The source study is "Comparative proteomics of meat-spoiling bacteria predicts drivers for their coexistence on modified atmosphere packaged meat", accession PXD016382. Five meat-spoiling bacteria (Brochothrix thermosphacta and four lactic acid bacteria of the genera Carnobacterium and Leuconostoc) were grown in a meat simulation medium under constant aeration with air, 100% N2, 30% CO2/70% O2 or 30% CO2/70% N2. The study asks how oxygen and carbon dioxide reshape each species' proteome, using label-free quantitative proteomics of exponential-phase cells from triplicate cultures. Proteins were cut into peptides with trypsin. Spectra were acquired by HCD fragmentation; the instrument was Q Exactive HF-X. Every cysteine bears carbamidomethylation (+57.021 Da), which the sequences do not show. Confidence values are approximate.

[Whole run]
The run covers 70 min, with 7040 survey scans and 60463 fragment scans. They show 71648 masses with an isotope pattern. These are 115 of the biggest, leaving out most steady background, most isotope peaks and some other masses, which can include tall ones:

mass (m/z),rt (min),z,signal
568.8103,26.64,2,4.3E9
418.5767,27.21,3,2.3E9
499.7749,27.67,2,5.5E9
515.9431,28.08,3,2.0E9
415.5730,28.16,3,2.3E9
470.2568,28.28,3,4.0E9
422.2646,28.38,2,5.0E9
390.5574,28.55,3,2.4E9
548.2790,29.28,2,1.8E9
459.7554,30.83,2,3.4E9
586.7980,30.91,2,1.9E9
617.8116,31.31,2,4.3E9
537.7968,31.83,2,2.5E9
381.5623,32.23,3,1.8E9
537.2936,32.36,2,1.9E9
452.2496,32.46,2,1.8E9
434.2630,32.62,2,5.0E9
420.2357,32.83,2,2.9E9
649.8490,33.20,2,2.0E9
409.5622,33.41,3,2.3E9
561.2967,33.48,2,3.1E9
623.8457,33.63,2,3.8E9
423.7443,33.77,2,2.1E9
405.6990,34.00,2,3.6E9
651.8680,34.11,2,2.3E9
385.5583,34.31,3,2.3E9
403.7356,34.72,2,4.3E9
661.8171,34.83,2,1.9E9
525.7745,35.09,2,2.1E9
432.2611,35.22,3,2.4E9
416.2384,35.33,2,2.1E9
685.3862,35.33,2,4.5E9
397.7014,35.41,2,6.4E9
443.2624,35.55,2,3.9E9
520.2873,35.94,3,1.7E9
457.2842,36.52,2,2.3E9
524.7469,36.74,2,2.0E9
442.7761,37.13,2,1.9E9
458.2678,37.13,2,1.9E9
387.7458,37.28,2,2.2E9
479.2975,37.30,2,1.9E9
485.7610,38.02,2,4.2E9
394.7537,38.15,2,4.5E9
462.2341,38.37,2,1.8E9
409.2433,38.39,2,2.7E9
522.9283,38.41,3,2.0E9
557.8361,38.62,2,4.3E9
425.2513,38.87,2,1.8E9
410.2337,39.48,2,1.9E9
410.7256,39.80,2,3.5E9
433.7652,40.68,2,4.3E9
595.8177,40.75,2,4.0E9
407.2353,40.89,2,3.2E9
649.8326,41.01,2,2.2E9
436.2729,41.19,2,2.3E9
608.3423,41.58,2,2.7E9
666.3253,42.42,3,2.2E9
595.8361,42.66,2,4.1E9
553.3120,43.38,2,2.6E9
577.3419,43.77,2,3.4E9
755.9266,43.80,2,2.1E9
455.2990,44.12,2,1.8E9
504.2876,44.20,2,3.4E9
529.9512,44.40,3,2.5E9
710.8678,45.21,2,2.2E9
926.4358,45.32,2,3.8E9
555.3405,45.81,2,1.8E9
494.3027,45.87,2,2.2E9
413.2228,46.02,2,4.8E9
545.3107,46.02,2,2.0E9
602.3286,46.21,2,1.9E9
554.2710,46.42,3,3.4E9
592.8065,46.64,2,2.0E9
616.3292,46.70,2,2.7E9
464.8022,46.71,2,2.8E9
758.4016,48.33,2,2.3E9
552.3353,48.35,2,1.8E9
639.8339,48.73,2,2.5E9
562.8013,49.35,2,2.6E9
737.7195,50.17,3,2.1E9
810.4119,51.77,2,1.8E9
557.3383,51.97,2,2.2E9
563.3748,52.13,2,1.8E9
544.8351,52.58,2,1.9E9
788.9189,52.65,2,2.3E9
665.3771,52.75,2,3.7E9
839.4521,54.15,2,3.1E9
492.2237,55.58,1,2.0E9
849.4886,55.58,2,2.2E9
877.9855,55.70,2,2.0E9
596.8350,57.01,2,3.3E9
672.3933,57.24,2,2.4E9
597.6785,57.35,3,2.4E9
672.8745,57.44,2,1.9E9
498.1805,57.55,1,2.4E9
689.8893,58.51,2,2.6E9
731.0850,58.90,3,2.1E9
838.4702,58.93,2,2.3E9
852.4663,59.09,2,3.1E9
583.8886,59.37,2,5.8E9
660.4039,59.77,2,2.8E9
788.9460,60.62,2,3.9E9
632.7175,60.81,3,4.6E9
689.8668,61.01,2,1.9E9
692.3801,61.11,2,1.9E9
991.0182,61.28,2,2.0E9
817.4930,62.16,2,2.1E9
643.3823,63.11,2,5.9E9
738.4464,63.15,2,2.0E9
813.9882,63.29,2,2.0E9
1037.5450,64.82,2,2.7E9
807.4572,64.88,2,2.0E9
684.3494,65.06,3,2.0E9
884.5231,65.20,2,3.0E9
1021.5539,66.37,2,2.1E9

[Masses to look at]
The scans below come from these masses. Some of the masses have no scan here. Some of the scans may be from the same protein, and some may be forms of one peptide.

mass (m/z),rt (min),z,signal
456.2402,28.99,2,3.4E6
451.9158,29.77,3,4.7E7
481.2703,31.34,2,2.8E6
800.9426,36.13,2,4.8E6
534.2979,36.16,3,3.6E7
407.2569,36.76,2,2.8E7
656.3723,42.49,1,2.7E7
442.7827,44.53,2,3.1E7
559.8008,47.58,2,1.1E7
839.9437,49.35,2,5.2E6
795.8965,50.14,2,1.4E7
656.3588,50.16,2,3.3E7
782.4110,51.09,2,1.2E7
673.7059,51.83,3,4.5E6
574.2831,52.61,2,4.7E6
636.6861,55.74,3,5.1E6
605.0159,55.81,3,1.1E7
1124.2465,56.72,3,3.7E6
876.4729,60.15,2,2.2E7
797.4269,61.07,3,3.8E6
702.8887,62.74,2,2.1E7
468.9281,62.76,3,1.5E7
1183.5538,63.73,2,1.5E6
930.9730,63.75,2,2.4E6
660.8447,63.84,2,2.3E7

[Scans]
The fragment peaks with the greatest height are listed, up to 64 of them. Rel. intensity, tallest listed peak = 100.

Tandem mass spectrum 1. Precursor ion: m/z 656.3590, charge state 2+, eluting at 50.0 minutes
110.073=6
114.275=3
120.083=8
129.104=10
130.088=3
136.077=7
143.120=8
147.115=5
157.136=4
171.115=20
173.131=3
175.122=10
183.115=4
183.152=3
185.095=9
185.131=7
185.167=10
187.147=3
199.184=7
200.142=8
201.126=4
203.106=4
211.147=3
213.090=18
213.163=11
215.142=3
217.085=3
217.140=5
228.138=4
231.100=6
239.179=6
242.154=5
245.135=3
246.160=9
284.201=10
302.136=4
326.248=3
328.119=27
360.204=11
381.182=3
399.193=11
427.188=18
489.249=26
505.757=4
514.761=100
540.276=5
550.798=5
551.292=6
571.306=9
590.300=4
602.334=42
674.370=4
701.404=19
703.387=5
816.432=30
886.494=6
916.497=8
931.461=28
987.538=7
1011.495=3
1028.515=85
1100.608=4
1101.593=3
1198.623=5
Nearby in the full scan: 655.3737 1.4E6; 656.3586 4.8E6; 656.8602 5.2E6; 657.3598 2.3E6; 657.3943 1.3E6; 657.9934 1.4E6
ID: LGLPDDVIENAR
Posterior probability: 0.99
Peak identities:
143.120  a(2)
171.115  b(2)
175.122  y(1)
183.152  int(LP-CO)
185.095  int(PD-CO)
185.167  int(VI-CO)
211.147  int(LP)
213.090  int(PD)
213.163  int(VI)
246.160  y(2)
284.201  b(3)
328.119  int(PDD)
360.204  y(3)
427.188  int(PDDV)
489.249  y(4)
505.757  y(9)-H2O²⁺
514.761  y(9)²⁺
540.276  int(PDDVI)
571.306  y(10)²⁺
602.334  y(5)
701.404  y(6)
816.432  y(7)
931.461  y(8)
1011.495  y(9)-NH3
1028.515  y(9)
1198.623  y(11)

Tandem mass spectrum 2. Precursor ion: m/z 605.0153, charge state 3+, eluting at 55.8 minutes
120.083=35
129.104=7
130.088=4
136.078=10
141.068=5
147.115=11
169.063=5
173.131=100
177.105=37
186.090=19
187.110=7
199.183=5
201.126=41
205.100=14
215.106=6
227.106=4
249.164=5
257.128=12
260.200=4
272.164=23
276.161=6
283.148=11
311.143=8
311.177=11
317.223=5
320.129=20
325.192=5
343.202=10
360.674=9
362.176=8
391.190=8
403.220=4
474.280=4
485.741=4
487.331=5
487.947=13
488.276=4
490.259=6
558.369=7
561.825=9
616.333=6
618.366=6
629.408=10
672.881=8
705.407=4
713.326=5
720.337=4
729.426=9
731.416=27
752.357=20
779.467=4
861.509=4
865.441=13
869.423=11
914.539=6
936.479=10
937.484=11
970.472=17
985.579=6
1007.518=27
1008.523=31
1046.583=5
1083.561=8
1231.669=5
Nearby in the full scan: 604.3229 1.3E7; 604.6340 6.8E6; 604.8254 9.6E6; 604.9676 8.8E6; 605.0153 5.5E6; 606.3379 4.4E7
ID: ANAVILNAEETADKIIK
Posterior probability: 0.90
Peak identities:
129.104  y(1)-H2O
130.088  y(1)-NH3
147.115  y(1)
169.063  b(2)-NH3
186.090  b(2)
257.128  b(3)
260.200  y(2)
616.333  y(11)²⁺
672.881  y(12)²⁺
729.426  y(13)²⁺
1008.523  b(10)-NH3
1046.583  y(9)
1231.669  y(11)
Probable co-eluting peptide: GFDVFYLTGVDEHGQK [z=3] - b(2) 205.100, b(3) 320.129, y(6) 713.326, y(8) 869.423, y(9) 970.472, y(10) 1083.561

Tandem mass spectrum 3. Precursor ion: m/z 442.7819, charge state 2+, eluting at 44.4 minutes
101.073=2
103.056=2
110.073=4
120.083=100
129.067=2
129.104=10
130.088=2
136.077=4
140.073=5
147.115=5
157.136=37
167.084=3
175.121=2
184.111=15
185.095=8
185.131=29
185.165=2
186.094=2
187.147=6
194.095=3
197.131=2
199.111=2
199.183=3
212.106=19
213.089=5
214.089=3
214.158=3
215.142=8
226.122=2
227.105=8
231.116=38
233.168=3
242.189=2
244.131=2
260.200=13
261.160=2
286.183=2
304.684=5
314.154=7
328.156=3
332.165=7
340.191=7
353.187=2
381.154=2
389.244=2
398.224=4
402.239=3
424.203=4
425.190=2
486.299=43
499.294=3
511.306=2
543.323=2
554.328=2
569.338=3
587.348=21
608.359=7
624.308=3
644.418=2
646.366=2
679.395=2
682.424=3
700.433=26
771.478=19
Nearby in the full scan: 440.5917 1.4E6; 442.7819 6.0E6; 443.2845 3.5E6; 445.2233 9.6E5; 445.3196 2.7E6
ID: LAITPELK
Posterior probability: 0.99
Peak identities:
129.104  y(1)-H2O
130.088  y(1)-NH3
147.115  y(1)
157.136  a(2)
185.131  b(2)
242.189  y(2)-H2O
260.200  y(2)
328.156  int(TPE)
340.191  int(PEL)
389.244  y(3)
486.299  y(4)
569.338  y(5)-H2O
587.348  y(5)
682.424  y(6)-H2O
700.433  y(6)
771.478  y(7)

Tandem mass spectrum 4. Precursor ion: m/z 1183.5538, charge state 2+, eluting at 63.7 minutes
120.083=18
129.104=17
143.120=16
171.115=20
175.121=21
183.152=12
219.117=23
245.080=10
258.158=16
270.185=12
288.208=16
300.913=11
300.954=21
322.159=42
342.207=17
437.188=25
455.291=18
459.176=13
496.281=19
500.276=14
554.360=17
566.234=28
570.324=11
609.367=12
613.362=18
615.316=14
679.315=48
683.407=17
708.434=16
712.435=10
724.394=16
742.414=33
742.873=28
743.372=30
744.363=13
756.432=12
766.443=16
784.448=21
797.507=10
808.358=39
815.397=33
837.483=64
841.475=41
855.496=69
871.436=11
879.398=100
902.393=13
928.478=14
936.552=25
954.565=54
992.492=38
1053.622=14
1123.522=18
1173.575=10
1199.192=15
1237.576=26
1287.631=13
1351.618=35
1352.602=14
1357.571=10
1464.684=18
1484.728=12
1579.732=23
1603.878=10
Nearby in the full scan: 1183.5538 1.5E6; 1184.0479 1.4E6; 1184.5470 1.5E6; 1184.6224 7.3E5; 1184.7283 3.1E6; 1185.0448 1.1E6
ID: GLVDEDSADLNNMIAELEDM[Oxidation]R
Posterior probability: 0.90
Peak identities:
143.120  a(2)
171.115  b(2)
175.121  y(1)
258.158  y(2)-CH4SO
270.185  b(3)
322.159  y(2)
437.188  y(3)
459.176  int(VDED)
566.234  y(4)
615.316  y(5)-CH4SO
679.315  y(5)
744.363  y(6)-CH4SO
808.358  y(6)
815.397  y(7)-CH4SO
879.398  y(7)
902.393  b(9)
992.492  y(8)
1123.522  y(9)
1173.575  y(10)-CH4SO
1237.576  y(10)
1351.618  y(11)
1357.571  b(13)-NH3
1464.684  y(12)
1579.732  y(13)

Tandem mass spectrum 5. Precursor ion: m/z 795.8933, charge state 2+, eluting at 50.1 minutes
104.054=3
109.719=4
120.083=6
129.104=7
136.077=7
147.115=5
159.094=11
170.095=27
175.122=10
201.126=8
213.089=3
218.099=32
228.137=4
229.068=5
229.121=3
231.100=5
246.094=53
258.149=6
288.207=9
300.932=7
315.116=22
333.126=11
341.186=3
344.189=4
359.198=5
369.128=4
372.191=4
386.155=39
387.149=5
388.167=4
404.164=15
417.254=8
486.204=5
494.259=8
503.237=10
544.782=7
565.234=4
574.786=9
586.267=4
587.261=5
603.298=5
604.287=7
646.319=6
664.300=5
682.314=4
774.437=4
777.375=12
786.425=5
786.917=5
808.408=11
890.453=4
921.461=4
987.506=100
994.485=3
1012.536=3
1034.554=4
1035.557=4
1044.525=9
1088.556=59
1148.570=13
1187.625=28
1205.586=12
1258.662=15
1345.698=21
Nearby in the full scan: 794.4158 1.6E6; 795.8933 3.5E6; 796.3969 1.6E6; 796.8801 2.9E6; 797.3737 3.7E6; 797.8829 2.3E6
ID: NMSAVTPIMNDELR
Posterior probability: 0.99
Peak identities:
104.054  imm(M)
175.122  y(1)
201.126  int(VT)
218.099  a(2)
229.068  b(2)-NH3
246.094  b(2)
258.149  int(SAV)
288.207  y(2)
315.116  b(3)-H2O
333.126  b(3)
359.198  int(SAVT)
386.155  b(4)-H2O
404.164  b(4)
417.254  y(3)
486.204  b(5)-NH3
494.259  y(8)²⁺
503.237  b(5)
544.782  y(9)²⁺
587.261  b(6)-NH3
604.287  b(6)
646.319  y(5)
777.375  y(6)
890.453  y(7)
987.506  y(8)
1088.556  y(9)
1187.625  y(10)
1258.662  y(11)
1345.698  y(12)

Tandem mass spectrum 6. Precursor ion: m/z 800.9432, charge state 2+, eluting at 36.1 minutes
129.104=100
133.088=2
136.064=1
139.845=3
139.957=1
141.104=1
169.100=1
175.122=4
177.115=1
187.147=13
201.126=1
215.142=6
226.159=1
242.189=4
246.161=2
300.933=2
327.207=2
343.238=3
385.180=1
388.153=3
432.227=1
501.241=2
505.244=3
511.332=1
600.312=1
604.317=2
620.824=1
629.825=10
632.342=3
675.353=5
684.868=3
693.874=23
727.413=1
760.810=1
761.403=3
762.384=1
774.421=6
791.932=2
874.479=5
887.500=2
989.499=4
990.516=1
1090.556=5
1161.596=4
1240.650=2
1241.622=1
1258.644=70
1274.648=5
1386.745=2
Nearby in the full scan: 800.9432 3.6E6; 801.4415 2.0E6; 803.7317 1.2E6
ID: TLKPATDIETVQER
Posterior probability: 0.99
Peak identities:
141.104  int(PA-CO)
169.100  int(PA)
175.122  y(1)
187.147  a(2)
201.126  int(TV)
215.142  b(2)
226.159  int(KP)
242.189  int(LK)
343.238  b(3)
385.180  int(PATD)
432.227  y(3)
511.332  b(5)
620.824  y(11)-H2O²⁺
629.825  y(11)²⁺
632.342  y(5)
684.868  y(12)-H2O²⁺
693.874  y(12)²⁺
727.413  b(7)
791.932  p-H2O²⁺
874.479  y(7)
989.499  y(8)
1090.556  y(9)
1161.596  y(10)
1240.650  y(11)-H2O
1241.622  y(11)-NH3
1258.644  y(11)
1386.745  y(12)

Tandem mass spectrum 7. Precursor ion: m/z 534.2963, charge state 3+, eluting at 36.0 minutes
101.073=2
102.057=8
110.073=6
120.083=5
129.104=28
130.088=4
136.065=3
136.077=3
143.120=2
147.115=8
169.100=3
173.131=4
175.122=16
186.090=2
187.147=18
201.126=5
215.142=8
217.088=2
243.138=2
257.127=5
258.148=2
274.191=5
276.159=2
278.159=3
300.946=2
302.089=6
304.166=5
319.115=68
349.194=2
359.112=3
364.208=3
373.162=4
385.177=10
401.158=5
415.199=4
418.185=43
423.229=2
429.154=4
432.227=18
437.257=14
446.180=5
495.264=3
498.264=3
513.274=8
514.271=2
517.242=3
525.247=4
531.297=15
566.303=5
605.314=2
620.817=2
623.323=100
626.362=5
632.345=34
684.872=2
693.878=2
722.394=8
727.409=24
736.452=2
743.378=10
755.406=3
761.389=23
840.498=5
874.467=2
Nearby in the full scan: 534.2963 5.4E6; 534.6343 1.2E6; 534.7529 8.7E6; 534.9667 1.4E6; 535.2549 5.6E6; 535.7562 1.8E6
Same neutral mass as scan 6, at another charge and at about the same time. Shared peaks include that scan's b(2), b(7), y(1), y(3), y(5) and y(12)²⁺.
ID: TLKPATDIETVQER
Posterior probability: 0.99
Peak identities:
101.073  imm(Q)
102.057  imm(E)
175.122  y(1)
187.147  a(2)
215.142  b(2)
304.166  y(2)
364.208  b(7)²⁺
385.177  int(PATD)
415.199  y(3)-NH3
432.227  y(3)
498.264  int(PATDI)
514.271  y(4)-NH3
531.297  y(4)
620.817  y(11)-H2O²⁺
632.345  y(5)
684.872  y(12)-H2O²⁺
693.878  y(12)²⁺
727.409  b(7)
743.378  y(6)-H2O
761.389  y(6)
840.498  b(8)

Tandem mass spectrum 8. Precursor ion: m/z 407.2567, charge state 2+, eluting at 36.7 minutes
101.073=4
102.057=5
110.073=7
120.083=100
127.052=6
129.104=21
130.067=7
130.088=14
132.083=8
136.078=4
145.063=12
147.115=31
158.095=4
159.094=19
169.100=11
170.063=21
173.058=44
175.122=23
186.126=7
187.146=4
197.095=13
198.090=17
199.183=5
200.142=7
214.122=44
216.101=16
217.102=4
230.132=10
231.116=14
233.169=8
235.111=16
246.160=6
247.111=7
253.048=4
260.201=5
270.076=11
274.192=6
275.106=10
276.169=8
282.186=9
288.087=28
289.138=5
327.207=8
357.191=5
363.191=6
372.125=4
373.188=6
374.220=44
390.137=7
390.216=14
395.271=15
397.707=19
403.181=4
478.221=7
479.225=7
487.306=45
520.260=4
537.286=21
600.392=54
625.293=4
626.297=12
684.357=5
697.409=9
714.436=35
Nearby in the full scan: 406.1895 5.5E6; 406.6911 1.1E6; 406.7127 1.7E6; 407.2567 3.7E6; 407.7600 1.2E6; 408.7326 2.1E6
ID: VNLIQAR
Posterior probability: 0.99
Peak identities:
101.073  imm(Q)
158.095  y(1)-NH3
175.122  y(1)
186.126  a(2)
197.095  b(2)-NH3
214.122  b(2)
246.160  y(2)
327.207  b(3)
357.191  y(3)-NH3
374.220  y(3)
487.306  y(4)
600.392  y(5)
697.409  y(6)-NH3
714.436  y(6)

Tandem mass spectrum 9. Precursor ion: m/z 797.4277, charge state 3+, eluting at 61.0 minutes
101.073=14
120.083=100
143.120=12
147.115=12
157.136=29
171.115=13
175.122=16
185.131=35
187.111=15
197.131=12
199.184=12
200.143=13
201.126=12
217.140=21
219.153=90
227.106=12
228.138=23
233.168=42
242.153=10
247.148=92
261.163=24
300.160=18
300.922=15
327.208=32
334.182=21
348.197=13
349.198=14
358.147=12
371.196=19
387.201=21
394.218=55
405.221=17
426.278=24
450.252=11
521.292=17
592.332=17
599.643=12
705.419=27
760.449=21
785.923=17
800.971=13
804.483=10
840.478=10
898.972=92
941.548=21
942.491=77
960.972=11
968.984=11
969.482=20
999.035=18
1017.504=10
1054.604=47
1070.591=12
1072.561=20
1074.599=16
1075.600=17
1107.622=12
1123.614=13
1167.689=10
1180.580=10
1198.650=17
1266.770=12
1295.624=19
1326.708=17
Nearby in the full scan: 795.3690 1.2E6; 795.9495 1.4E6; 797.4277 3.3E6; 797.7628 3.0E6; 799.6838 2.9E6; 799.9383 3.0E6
ID: FVFISPEMIQQEHVLAAFQR
Posterior probability: 0.99
Peak identities:
101.073  imm(Q)
120.083  imm(F)
157.136  int(LA-CO)
175.122  y(1)
185.131  int(LA)
201.126  int(IS)
219.153  a(2)
227.106  int(PE)
233.168  int(FI-CO)
242.153  int(IQ)
247.148  b(2)
261.163  int(FI)
348.197  int(FIS)
358.147  int(PEM)
394.218  b(3)
450.252  y(3)
521.292  y(4)
592.332  y(5)
705.419  y(6)
785.923  y(13)²⁺
804.483  y(7)
898.972  y(15)²⁺
941.548  y(8)
942.491  y(16)²⁺
999.035  y(17)²⁺
1070.591  y(9)
1072.561  y(18)²⁺
1198.650  y(10)
1326.708  y(11)

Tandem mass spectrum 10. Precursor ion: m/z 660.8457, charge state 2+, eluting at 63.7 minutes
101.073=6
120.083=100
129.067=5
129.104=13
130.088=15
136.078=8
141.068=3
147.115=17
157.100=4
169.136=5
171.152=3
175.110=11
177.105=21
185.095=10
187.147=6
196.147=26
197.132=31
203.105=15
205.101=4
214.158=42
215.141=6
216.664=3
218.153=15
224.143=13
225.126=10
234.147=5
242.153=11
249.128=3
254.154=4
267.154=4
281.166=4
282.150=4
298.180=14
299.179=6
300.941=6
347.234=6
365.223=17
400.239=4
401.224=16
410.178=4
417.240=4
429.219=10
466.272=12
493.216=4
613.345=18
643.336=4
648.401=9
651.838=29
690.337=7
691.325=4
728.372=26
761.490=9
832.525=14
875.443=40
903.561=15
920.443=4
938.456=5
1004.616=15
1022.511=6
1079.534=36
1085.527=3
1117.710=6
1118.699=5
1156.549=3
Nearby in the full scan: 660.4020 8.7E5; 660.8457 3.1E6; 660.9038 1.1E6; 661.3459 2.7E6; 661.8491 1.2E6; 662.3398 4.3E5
ID: QLGFFDFTFAK
Posterior probability: 0.99
Peak identities:
101.073  a(1)
120.083  imm(F)
129.104  y(1)-H2O
130.088  y(1)-NH3
147.115  y(1)
177.105  int(GF-CO)
205.101  int(GF)
214.158  a(2)
218.153  y(2)
224.143  b(2)-H2O
225.126  b(2)-NH3
242.153  b(2)
249.128  int(FT)
281.166  b(3)-H2O
282.150  b(3)-NH3
299.179  b(3)
365.223  y(3)
410.178  int(FFD)
429.219  b(4)-NH3
466.272  y(4)
613.345  y(5)
651.838  p-H2O²⁺
690.337  b(6)-H2O
691.325  b(6)-NH3
728.372  y(6)
875.443  y(7)
938.456  b(8)-H2O
1022.511  y(8)
1079.534  y(9)
1085.527  b(9)-H2O
Probable co-eluting peptide: TTLTAAITTVLSK [z=2] - b(2) 203.105, y(2) 234.147, y(3) 347.234, b(4) 417.240, y(6) 648.401, y(7) 761.490, y(8) 832.525, y(9) 903.561, y(10) 1004.616

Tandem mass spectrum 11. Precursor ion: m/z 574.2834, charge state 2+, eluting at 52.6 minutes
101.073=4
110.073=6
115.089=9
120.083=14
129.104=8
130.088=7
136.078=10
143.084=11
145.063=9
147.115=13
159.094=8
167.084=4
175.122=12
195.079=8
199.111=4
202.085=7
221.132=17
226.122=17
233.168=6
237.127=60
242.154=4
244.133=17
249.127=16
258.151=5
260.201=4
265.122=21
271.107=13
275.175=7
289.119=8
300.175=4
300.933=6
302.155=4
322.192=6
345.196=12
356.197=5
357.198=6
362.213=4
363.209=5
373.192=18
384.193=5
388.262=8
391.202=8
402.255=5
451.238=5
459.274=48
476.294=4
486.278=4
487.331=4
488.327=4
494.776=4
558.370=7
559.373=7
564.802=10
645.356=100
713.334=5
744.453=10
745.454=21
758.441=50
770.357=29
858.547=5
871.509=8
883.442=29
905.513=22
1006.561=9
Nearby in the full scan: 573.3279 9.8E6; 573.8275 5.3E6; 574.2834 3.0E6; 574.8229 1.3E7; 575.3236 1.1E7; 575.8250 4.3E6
ID: TYLGFDEFR
Posterior probability: 0.99
Peak identities:
120.083  imm(F)
136.078  imm(Y)
175.122  y(1)
237.127  a(2)
265.122  b(2)
322.192  y(2)
451.238  y(3)
713.334  y(5)
770.357  y(6)
883.442  y(7)
Probable co-eluting peptide: AATFIWGAGVR [z=2] - b(2) 143.084, b(3) 244.133, b(4) 391.202, y(4) 402.255, y(5) 459.274, y(6) 645.356, y(7) 758.441, y(8) 905.513, y(9) 1006.561

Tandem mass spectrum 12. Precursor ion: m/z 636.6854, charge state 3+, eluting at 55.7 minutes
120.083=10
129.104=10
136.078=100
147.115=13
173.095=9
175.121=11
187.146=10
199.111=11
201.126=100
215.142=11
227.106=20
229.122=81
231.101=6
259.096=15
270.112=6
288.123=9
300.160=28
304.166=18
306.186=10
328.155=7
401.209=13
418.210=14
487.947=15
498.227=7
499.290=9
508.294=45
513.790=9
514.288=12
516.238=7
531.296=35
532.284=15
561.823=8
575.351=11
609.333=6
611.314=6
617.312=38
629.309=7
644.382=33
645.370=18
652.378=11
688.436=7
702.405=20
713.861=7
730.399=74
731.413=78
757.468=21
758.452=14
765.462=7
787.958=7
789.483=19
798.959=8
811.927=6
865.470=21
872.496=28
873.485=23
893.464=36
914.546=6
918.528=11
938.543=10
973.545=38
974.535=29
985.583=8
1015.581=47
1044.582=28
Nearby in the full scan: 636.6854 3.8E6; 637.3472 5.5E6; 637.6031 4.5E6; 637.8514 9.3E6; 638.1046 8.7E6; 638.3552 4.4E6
ID: RESPFLYPETLSVLEK
Posterior probability: 0.99
Peak identities:
120.083  imm(F)
129.104  y(1)-H2O
136.078  imm(Y)
147.115  y(1)
328.155  int(PET)
499.290  y(9)-H2O²⁺
508.294  y(9)²⁺
575.351  y(5)
617.312  b(5)
688.436  y(6)
702.405  a(6)
730.399  b(6)
789.483  y(7)
865.470  a(7)
893.464  b(7)
918.528  y(8)
1015.581  y(9)
Probable co-eluting peptide: DLATDLIINER [z=2] - y(1) 175.121, b(2) 229.122, b(3) 300.160, y(2) 304.166, b(4) 401.209, y(3) 418.210, b(5) 516.238, y(4) 531.296, y(5) 644.382, y(6) 757.468, y(7) 872.496, y(8) 973.545, y(9) 1044.582

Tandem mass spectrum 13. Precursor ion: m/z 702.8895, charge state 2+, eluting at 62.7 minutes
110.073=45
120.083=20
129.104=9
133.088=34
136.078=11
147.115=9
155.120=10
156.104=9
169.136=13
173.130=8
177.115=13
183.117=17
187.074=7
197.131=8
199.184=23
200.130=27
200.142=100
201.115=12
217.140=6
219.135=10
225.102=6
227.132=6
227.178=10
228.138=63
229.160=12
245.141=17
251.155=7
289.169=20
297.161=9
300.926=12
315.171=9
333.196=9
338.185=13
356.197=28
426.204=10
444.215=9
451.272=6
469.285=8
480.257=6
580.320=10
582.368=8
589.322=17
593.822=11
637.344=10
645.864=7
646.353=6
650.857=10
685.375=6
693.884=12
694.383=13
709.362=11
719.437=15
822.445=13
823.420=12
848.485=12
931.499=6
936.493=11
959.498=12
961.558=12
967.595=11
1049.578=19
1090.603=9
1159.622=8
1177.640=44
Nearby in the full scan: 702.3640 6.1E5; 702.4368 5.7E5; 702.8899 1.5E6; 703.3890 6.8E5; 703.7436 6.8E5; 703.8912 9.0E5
ID: NLSELEHLLHSI
Posterior probability: 0.99
Peak identities:
110.073  imm(H)
199.184  int(LL-CO)
200.142  a(2)
219.135  y(2)
225.102  int(HS)
227.178  int(LL)
228.138  b(2)
251.155  int(HL)
297.161  b(3)-H2O
315.171  b(3)
338.185  y(3)-H2O
356.197  y(3)
426.204  b(4)-H2O
444.215  b(4)
451.272  y(4)-H2O
469.285  y(4)
580.320  y(10)-H2O²⁺
582.368  y(5)
589.322  y(10)²⁺
593.822  b(10)²⁺
637.344  b(11)²⁺
645.864  y(11)²⁺
693.884  p-H2O²⁺
694.383  p-H2O²⁺ 13C
719.437  y(6)
936.493  b(8)
961.558  y(8)
1049.578  b(9)
1090.603  y(9)
1159.622  y(10)-H2O
1177.640  y(10)

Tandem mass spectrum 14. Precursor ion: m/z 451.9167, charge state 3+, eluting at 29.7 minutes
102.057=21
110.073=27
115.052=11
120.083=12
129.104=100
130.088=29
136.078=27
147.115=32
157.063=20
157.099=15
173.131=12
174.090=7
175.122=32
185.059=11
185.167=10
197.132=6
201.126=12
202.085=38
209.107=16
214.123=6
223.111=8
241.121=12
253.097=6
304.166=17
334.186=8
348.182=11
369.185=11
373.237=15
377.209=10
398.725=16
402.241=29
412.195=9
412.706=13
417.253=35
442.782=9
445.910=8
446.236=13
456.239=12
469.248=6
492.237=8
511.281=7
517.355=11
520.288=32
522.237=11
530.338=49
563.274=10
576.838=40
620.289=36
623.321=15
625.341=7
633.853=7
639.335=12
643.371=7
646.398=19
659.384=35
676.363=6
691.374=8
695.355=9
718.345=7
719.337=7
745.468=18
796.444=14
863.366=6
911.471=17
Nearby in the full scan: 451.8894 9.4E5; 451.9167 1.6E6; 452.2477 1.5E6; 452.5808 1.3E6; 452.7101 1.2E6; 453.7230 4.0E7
ID: SNLKDHELIER
Posterior probability: 0.99
Peak identities:
102.057  imm(E)
110.073  imm(H)
174.090  a(2)
175.122  y(1)
185.059  b(2)-NH3
202.085  b(2)
304.166  y(2)
348.182  b(6)²⁺
398.725  y(6)²⁺
412.706  b(7)²⁺
417.253  y(3)
445.910  p-H2O³⁺
446.236  p-NH3³⁺
456.239  y(7)²⁺
469.248  b(8)²⁺
511.281  y(8)-H2O²⁺
520.288  y(8)²⁺
530.338  y(4)
625.341  y(10)-NH3²⁺
633.853  y(10)²⁺
659.384  y(5)
695.355  b(6)
796.444  y(6)
911.471  y(7)

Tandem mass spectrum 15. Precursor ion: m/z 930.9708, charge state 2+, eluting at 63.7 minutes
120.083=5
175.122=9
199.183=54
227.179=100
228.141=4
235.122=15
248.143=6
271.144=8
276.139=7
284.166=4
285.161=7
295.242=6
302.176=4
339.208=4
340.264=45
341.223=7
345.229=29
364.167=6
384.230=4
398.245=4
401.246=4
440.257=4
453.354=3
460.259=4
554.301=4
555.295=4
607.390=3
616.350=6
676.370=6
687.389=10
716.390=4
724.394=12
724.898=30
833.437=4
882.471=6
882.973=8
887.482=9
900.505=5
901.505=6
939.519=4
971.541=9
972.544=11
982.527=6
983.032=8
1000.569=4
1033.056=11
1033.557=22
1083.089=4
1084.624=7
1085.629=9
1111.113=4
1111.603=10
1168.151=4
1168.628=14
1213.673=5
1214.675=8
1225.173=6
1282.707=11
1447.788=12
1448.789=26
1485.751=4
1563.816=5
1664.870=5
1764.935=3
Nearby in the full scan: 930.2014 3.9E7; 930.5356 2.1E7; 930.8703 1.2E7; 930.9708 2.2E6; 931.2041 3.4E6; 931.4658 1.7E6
ID: EMGFNPNAIWEVVQAR
Posterior probability: 0.90
Peak identities:
120.083  imm(F)
175.122  y(1)
887.482  y(7)
1000.569  y(8)
1168.628  y(10)-NH3
1282.707  y(11)

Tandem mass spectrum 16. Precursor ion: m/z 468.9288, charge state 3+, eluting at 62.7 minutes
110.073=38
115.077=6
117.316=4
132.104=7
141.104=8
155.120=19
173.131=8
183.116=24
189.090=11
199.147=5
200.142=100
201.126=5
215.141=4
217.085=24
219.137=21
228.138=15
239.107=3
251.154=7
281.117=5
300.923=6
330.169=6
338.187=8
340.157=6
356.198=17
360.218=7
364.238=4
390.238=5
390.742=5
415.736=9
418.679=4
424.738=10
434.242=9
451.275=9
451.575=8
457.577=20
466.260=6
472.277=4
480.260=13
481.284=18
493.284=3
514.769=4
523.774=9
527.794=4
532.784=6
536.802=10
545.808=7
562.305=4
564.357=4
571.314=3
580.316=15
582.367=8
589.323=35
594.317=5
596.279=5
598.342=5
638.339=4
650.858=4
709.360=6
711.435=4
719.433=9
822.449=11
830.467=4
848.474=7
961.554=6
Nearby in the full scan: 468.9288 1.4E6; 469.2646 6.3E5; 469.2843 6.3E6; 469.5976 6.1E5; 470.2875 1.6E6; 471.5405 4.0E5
The same neutral mass as scan 13, in a different charge state and at about the same time. The peaks in common include that scan's b(2), y(2), y(3), y(5), y(6), y(8) and y(10)²⁺.
ID: NLSELEHLLHSI
Posterior probability: 0.99
Peak identities:
110.073  imm(H)
132.104  y(1)
189.090  int(SE-CO)
200.142  a(2)
201.126  y(2)-H2O
217.085  int(SE)
219.137  y(2)
228.138  b(2)
251.154  int(HL)
330.169  int(LSE)
338.187  y(3)-H2O
356.198  y(3)
360.218  y(6)²⁺
364.238  int(HLL)
415.736  y(7)-H2O²⁺
424.738  y(7)²⁺
451.275  y(4)-H2O
472.277  y(8)-H2O²⁺
481.284  y(8)²⁺
493.284  int(LEHL)
536.802  y(9)-H2O²⁺
545.808  y(9)²⁺
564.357  y(5)-H2O
580.316  y(10)-H2O²⁺
582.367  y(5)
589.323  y(10)²⁺
719.433  y(6)
830.467  y(7)-H2O
848.474  y(7)
961.554  y(8)

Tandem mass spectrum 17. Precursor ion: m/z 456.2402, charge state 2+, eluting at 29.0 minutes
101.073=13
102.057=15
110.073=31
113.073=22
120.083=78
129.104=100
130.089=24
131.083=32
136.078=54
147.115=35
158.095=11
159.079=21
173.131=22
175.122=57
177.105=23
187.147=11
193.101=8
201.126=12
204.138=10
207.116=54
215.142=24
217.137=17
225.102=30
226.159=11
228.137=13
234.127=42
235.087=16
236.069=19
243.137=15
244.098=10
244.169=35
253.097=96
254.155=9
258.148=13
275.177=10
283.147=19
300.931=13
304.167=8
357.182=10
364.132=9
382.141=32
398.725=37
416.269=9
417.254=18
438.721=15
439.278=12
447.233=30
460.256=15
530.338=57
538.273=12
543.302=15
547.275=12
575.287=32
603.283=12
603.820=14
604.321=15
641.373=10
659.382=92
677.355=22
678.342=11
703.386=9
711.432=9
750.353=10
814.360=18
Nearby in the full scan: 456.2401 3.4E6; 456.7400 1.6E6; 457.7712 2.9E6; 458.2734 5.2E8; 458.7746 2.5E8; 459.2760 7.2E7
Compared with scan 14, this peptide measures about 442.26 Da lighter. The peaks in common include scan 14's y(1), y(2), y(3), y(4), y(5) and y(6)²⁺. Moved by the same mass: that scan's b(6) to 253.097 (b(2) here).
ID: DHELIER
Posterior probability: 0.99
Peak identities:
102.057  imm(E)
110.073  imm(H)
158.095  y(1)-NH3
175.122  y(1)
225.102  a(2)
235.087  b(2)-H2O
253.097  b(2)
304.167  y(2)
364.132  b(3)-H2O
382.141  b(3)
398.725  y(6)²⁺
417.254  y(3)
447.233  p-H2O²⁺
530.338  y(4)
641.373  y(5)-H2O
659.382  y(5)

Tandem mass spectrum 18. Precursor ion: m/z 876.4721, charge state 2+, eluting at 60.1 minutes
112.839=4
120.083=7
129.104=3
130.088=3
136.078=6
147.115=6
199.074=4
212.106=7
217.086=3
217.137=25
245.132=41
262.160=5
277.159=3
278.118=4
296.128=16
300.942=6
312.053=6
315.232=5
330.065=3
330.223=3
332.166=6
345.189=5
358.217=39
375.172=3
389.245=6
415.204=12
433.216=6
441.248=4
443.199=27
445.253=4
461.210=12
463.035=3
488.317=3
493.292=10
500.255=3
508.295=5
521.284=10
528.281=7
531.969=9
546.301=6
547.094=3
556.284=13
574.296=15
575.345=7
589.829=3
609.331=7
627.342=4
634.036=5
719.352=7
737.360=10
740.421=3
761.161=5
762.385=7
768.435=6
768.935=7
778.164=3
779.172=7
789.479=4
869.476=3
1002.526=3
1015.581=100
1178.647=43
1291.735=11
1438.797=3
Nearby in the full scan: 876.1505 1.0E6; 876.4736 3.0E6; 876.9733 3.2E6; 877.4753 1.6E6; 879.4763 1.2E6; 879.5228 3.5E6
Relative to scan 12, this peptide measures about 156.10 Da lighter. The peaks in common include that scan's y(1), y(5), y(7), y(9) and y(9)²⁺. Shifted by that mass: scan 12's b(5) to 461.210 (b(4) here), b(6) to 574.296 (b(5) here), b(7) to 737.360 (b(6) here).
ID: ESPFLYPETLSVLEK
Posterior probability: 0.99
Peak identities:
120.083  imm(F)
129.104  y(1)-H2O
130.088  y(1)-NH3
136.078  imm(Y)
147.115  y(1)
199.074  b(2)-H2O
217.086  b(2)
217.137  int(PF-CO)
245.132  int(PF)
277.159  int(LY)
296.128  b(3)-H2O
332.166  int(SPF)
358.217  int(PFL)
389.245  y(3)
433.216  a(4)
443.199  b(4)-H2O
445.253  int(SPFL)
461.210  b(4)
488.317  y(4)
508.295  y(9)²⁺
521.284  int(PFLY)
546.301  a(5)
556.284  b(5)-H2O
574.296  b(5)
575.345  y(5)
589.829  y(10)²⁺
627.342  int(PETLSV)
719.352  b(6)-H2O
737.360  b(6)
768.435  y(13)²⁺
768.935  y(13)²⁺ 13C
789.479  y(7)
1015.581  y(9)
1178.647  y(10)
1291.735  y(11)
1438.797  y(12)

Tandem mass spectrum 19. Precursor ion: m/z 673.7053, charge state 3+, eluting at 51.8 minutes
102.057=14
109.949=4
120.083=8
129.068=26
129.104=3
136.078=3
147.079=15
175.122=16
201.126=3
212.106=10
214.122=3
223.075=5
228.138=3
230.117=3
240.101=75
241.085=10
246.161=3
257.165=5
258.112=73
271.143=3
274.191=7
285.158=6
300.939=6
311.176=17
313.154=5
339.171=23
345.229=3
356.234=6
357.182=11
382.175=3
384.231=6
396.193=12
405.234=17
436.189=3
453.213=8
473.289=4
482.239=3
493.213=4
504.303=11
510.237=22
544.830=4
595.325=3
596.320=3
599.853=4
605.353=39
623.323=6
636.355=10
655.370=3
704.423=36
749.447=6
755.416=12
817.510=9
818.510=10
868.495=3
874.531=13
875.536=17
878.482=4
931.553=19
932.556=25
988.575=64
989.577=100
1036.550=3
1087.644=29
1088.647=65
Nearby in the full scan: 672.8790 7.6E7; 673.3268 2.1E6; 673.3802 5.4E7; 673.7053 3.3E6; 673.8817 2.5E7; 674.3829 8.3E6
ID: RLEIGADLNGTELYQVAR picked at isotope +1
Posterior probability: 0.80
Competing matches: RLEIGADLN[Deamidated]GTELYQVAR (confidence 0.05)
Either deamidation, or the instrument picked a heavier isotope.
Peak identities (top candidate):
102.057  imm(E)
136.078  imm(Y)
175.122  y(1)
246.161  y(2)
345.229  y(3)
473.289  y(4)
636.355  y(5)
749.447  y(6)
755.416  b(7)
868.495  b(8)
878.482  y(7)
1036.550  y(9)

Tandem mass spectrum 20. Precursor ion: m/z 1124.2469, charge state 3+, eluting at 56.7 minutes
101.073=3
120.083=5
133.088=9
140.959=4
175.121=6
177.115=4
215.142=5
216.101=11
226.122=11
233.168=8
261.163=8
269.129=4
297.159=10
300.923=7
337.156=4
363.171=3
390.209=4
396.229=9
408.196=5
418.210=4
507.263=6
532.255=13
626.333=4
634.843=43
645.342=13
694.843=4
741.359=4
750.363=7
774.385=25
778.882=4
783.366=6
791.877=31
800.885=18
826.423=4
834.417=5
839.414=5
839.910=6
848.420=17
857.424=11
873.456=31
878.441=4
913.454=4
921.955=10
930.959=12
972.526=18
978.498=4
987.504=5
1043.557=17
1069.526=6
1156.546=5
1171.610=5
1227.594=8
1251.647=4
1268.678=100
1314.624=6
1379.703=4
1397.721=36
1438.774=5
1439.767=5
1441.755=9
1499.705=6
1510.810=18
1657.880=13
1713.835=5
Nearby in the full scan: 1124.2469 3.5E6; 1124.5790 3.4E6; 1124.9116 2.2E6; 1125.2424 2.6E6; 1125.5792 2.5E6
ID: SQFGGIVHDQSASGQTLFIEPQAVVELNNER
Posterior probability: 0.99
Peak identities:
101.073  imm(Q)
120.083  imm(F)
175.121  y(1)
215.142  int(TL)
216.101  b(2)
226.122  int(PQ)
233.168  int(LF-CO)
261.163  int(LF)
297.159  int(PQA)
363.171  b(3)
390.209  int(FIE)
396.229  int(PQAV)
418.210  y(3)
532.255  y(4)
626.333  y(11)-NH3²⁺
634.843  y(11)²⁺
645.342  y(5)
741.359  b(15)-H2O²⁺
750.363  b(15)²⁺
774.385  y(6)
791.877  b(16)-H2O²⁺
800.885  b(16)²⁺
848.420  b(17)-H2O²⁺
857.424  b(17)²⁺
873.456  y(7)
921.955  b(18)-H2O²⁺
930.959  b(18)²⁺
972.526  y(8)
978.498  b(19)-H2O²⁺
987.504  b(19)²⁺
1043.557  y(9)
1069.526  b(10)
1156.546  b(11)
1227.594  b(12)
1251.647  y(11)-NH3
1268.678  y(11)
1314.624  b(13)
1379.703  y(12)-H2O
1397.721  y(12)
1499.705  b(15)
1510.810  y(13)
1657.880  y(14)
1713.835  b(17)

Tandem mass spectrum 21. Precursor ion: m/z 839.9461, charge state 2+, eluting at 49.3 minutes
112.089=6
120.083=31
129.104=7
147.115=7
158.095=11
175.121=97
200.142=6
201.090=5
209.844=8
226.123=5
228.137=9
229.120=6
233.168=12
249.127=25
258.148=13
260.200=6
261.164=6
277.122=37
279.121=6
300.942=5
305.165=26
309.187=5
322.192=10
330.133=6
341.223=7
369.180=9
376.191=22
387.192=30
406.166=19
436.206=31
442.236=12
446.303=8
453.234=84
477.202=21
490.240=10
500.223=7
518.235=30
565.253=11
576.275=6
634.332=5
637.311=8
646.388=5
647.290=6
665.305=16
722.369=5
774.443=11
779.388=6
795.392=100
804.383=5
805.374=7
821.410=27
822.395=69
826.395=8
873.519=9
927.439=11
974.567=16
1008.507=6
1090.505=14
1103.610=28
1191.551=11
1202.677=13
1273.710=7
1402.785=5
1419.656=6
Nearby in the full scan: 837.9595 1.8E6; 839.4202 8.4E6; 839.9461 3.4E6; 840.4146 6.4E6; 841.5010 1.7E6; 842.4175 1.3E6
ID: FEEAVETVQEASVLK
Posterior probability: 0.99
Peak identities:
120.083  imm(F)
129.104  y(1)-H2O
147.115  y(1)
249.127  a(2)
258.148  int(ASV)
260.200  y(2)
277.122  b(2)
330.133  int(EEA)
387.192  int(EASV)
406.166  b(3)
446.303  y(4)
477.202  b(4)
576.275  b(5)
646.388  y(6)
774.443  y(7)
873.519  y(8)
974.567  y(9)
1103.610  y(10)
1202.677  y(11)
1273.710  y(12)
Probable co-eluting peptide: IFDLTYTTSDSTTSK [z=2] - b(2) 261.164, b(3) 376.191, y(8) 826.395, y(9) 927.439, y(10) 1090.505, y(11) 1191.551

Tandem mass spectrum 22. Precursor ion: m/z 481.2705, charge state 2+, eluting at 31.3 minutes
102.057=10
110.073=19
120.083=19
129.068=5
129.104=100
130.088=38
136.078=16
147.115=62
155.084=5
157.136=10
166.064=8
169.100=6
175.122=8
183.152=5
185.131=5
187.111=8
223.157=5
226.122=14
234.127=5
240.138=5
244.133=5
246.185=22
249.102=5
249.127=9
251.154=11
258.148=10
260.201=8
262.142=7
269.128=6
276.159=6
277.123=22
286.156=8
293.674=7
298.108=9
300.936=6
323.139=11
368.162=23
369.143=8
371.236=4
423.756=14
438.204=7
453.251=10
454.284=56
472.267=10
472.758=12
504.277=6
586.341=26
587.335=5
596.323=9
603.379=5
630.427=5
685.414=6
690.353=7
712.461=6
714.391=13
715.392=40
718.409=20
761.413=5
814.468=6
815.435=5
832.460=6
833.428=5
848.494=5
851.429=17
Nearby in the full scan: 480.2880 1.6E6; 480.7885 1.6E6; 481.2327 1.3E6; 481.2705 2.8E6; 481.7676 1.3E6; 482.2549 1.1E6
ID: DKDTELLK
Posterior probability: 0.99
Peak identities:
102.057  imm(E)
129.104  y(1)-H2O
130.088  y(1)-NH3
147.115  y(1)
226.122  b(2)-H2O
244.133  b(2)
260.201  y(2)
423.756  y(7)²⁺
472.267  p-H2O²⁺
472.758  p-NH3²⁺
603.379  y(5)
718.409  y(6)

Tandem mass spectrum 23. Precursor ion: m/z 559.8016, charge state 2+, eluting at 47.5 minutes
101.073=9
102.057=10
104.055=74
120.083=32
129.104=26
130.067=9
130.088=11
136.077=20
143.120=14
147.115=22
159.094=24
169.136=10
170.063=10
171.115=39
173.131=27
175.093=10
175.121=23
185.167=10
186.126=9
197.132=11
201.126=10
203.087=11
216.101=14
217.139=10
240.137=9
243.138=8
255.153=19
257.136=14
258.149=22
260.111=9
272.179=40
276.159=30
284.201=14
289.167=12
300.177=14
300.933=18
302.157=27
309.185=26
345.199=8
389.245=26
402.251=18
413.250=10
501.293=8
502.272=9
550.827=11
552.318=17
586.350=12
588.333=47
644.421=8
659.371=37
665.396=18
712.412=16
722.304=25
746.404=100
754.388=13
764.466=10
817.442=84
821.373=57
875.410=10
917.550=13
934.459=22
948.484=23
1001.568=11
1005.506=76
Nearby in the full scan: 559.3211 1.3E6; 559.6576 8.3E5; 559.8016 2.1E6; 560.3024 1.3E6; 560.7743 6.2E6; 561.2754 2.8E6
ID: IGMASAWINR
Posterior probability: 0.99
Peak identities:
104.055  imm(M)
143.120  a(2)
159.094  imm(W)
171.115  b(2)
175.093  int(MA-CO)
175.121  y(1)
203.087  int(MA)
260.111  int(GMA)
272.179  int(WI-CO)
289.167  y(2)
300.177  int(WI)
302.157  b(3)
402.251  y(3)
588.333  y(4)
659.371  y(5)
746.404  y(6)
817.442  y(7)
948.484  y(8)
1005.506  y(9)

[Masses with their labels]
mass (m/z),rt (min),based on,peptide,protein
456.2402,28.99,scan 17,DHELIER,mutSB
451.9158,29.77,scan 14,SNLKDHELIER,mutSB
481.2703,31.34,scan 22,DKDTELLK,ATP-dependent DNA helicase RecQ (A0A1D2LUS6)
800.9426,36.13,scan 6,TLKPATDIETVQER,mutSB
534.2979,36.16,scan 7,TLKPATDIETVQER,mutSB
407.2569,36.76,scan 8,VNLIQAR,mutSB
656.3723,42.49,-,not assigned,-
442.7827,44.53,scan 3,LAITPELK,Phosphoserine phosphatase (A0A1D2JVZ4)
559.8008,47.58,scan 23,IGMASAWINR,Phosphoserine phosphatase (A0A1D2JVZ4)
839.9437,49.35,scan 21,FEEAVETVQEASVLK,mutSB
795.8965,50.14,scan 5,NMSAVTPIMNDELR,mutSB
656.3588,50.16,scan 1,LGLPDDVIENAR,mutSB
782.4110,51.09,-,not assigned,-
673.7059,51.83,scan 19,RLEIGADLNGTELYQVAR picked at isotope +1 (uncertain),mutSB
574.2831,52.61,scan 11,TYLGFDEFR,ATP-dependent DNA helicase RecQ (A0A1D2LUS6)
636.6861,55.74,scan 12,RESPFLYPETLSVLEK,Phosphoserine phosphatase (A0A1D2JVZ4)
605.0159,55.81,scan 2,ANAVILNAEETADKIIK,mutSB
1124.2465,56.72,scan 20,SQFGGIVHDQSASGQTLFIEPQAVVELNNER,mutSB
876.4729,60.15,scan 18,ESPFLYPETLSVLEK,Phosphoserine phosphatase (A0A1D2JVZ4)
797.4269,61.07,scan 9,FVFISPEMIQQEHVLAAFQR,ATP-dependent DNA helicase RecQ (A0A1D2LUS6)
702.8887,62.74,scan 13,NLSELEHLLHSI,Phosphoserine phosphatase (A0A1D2JVZ4)
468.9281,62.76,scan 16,NLSELEHLLHSI,Phosphoserine phosphatase (A0A1D2JVZ4)
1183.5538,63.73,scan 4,GLVDEDSADLNNMIAELEDM[Oxidation]R,mutSB
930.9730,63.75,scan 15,EMGFNPNAIWEVVQAR,ATP-dependent DNA helicase RecQ (A0A1D2LUS6)
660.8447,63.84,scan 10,QLGFFDFTFAK,mutSB

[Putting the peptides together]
- Scans 1, 2, 4, 5, 6, 7, 8, 10, 14, 17, 19, 20 and 21: 12 peptides of Endonuclease MutS2 (mutSB, A0A1D2L830). These scans cover residues 33-46, 77-94, 207-237, 272-282, 288-308, 498-530, 537-551, 576-592 and 603-613 of its 784 residues.
- Scans 3, 12, 13, 16, 18 and 23: 5 peptides of Phosphoserine phosphatase (CNY62_07885, A0A1D2JVZ4). These scans cover residues 128-143, 165-172, 225-234 and 251-262 of its 262 residues.
- Scans 9, 11, 15 and 22: 4 peptides of ATP-dependent DNA helicase RecQ (BTBSAS_110092, A0A1D2LUS6). These scans cover residues 8-16, 106-125, 213-220 and 383-398 of its 476 residues.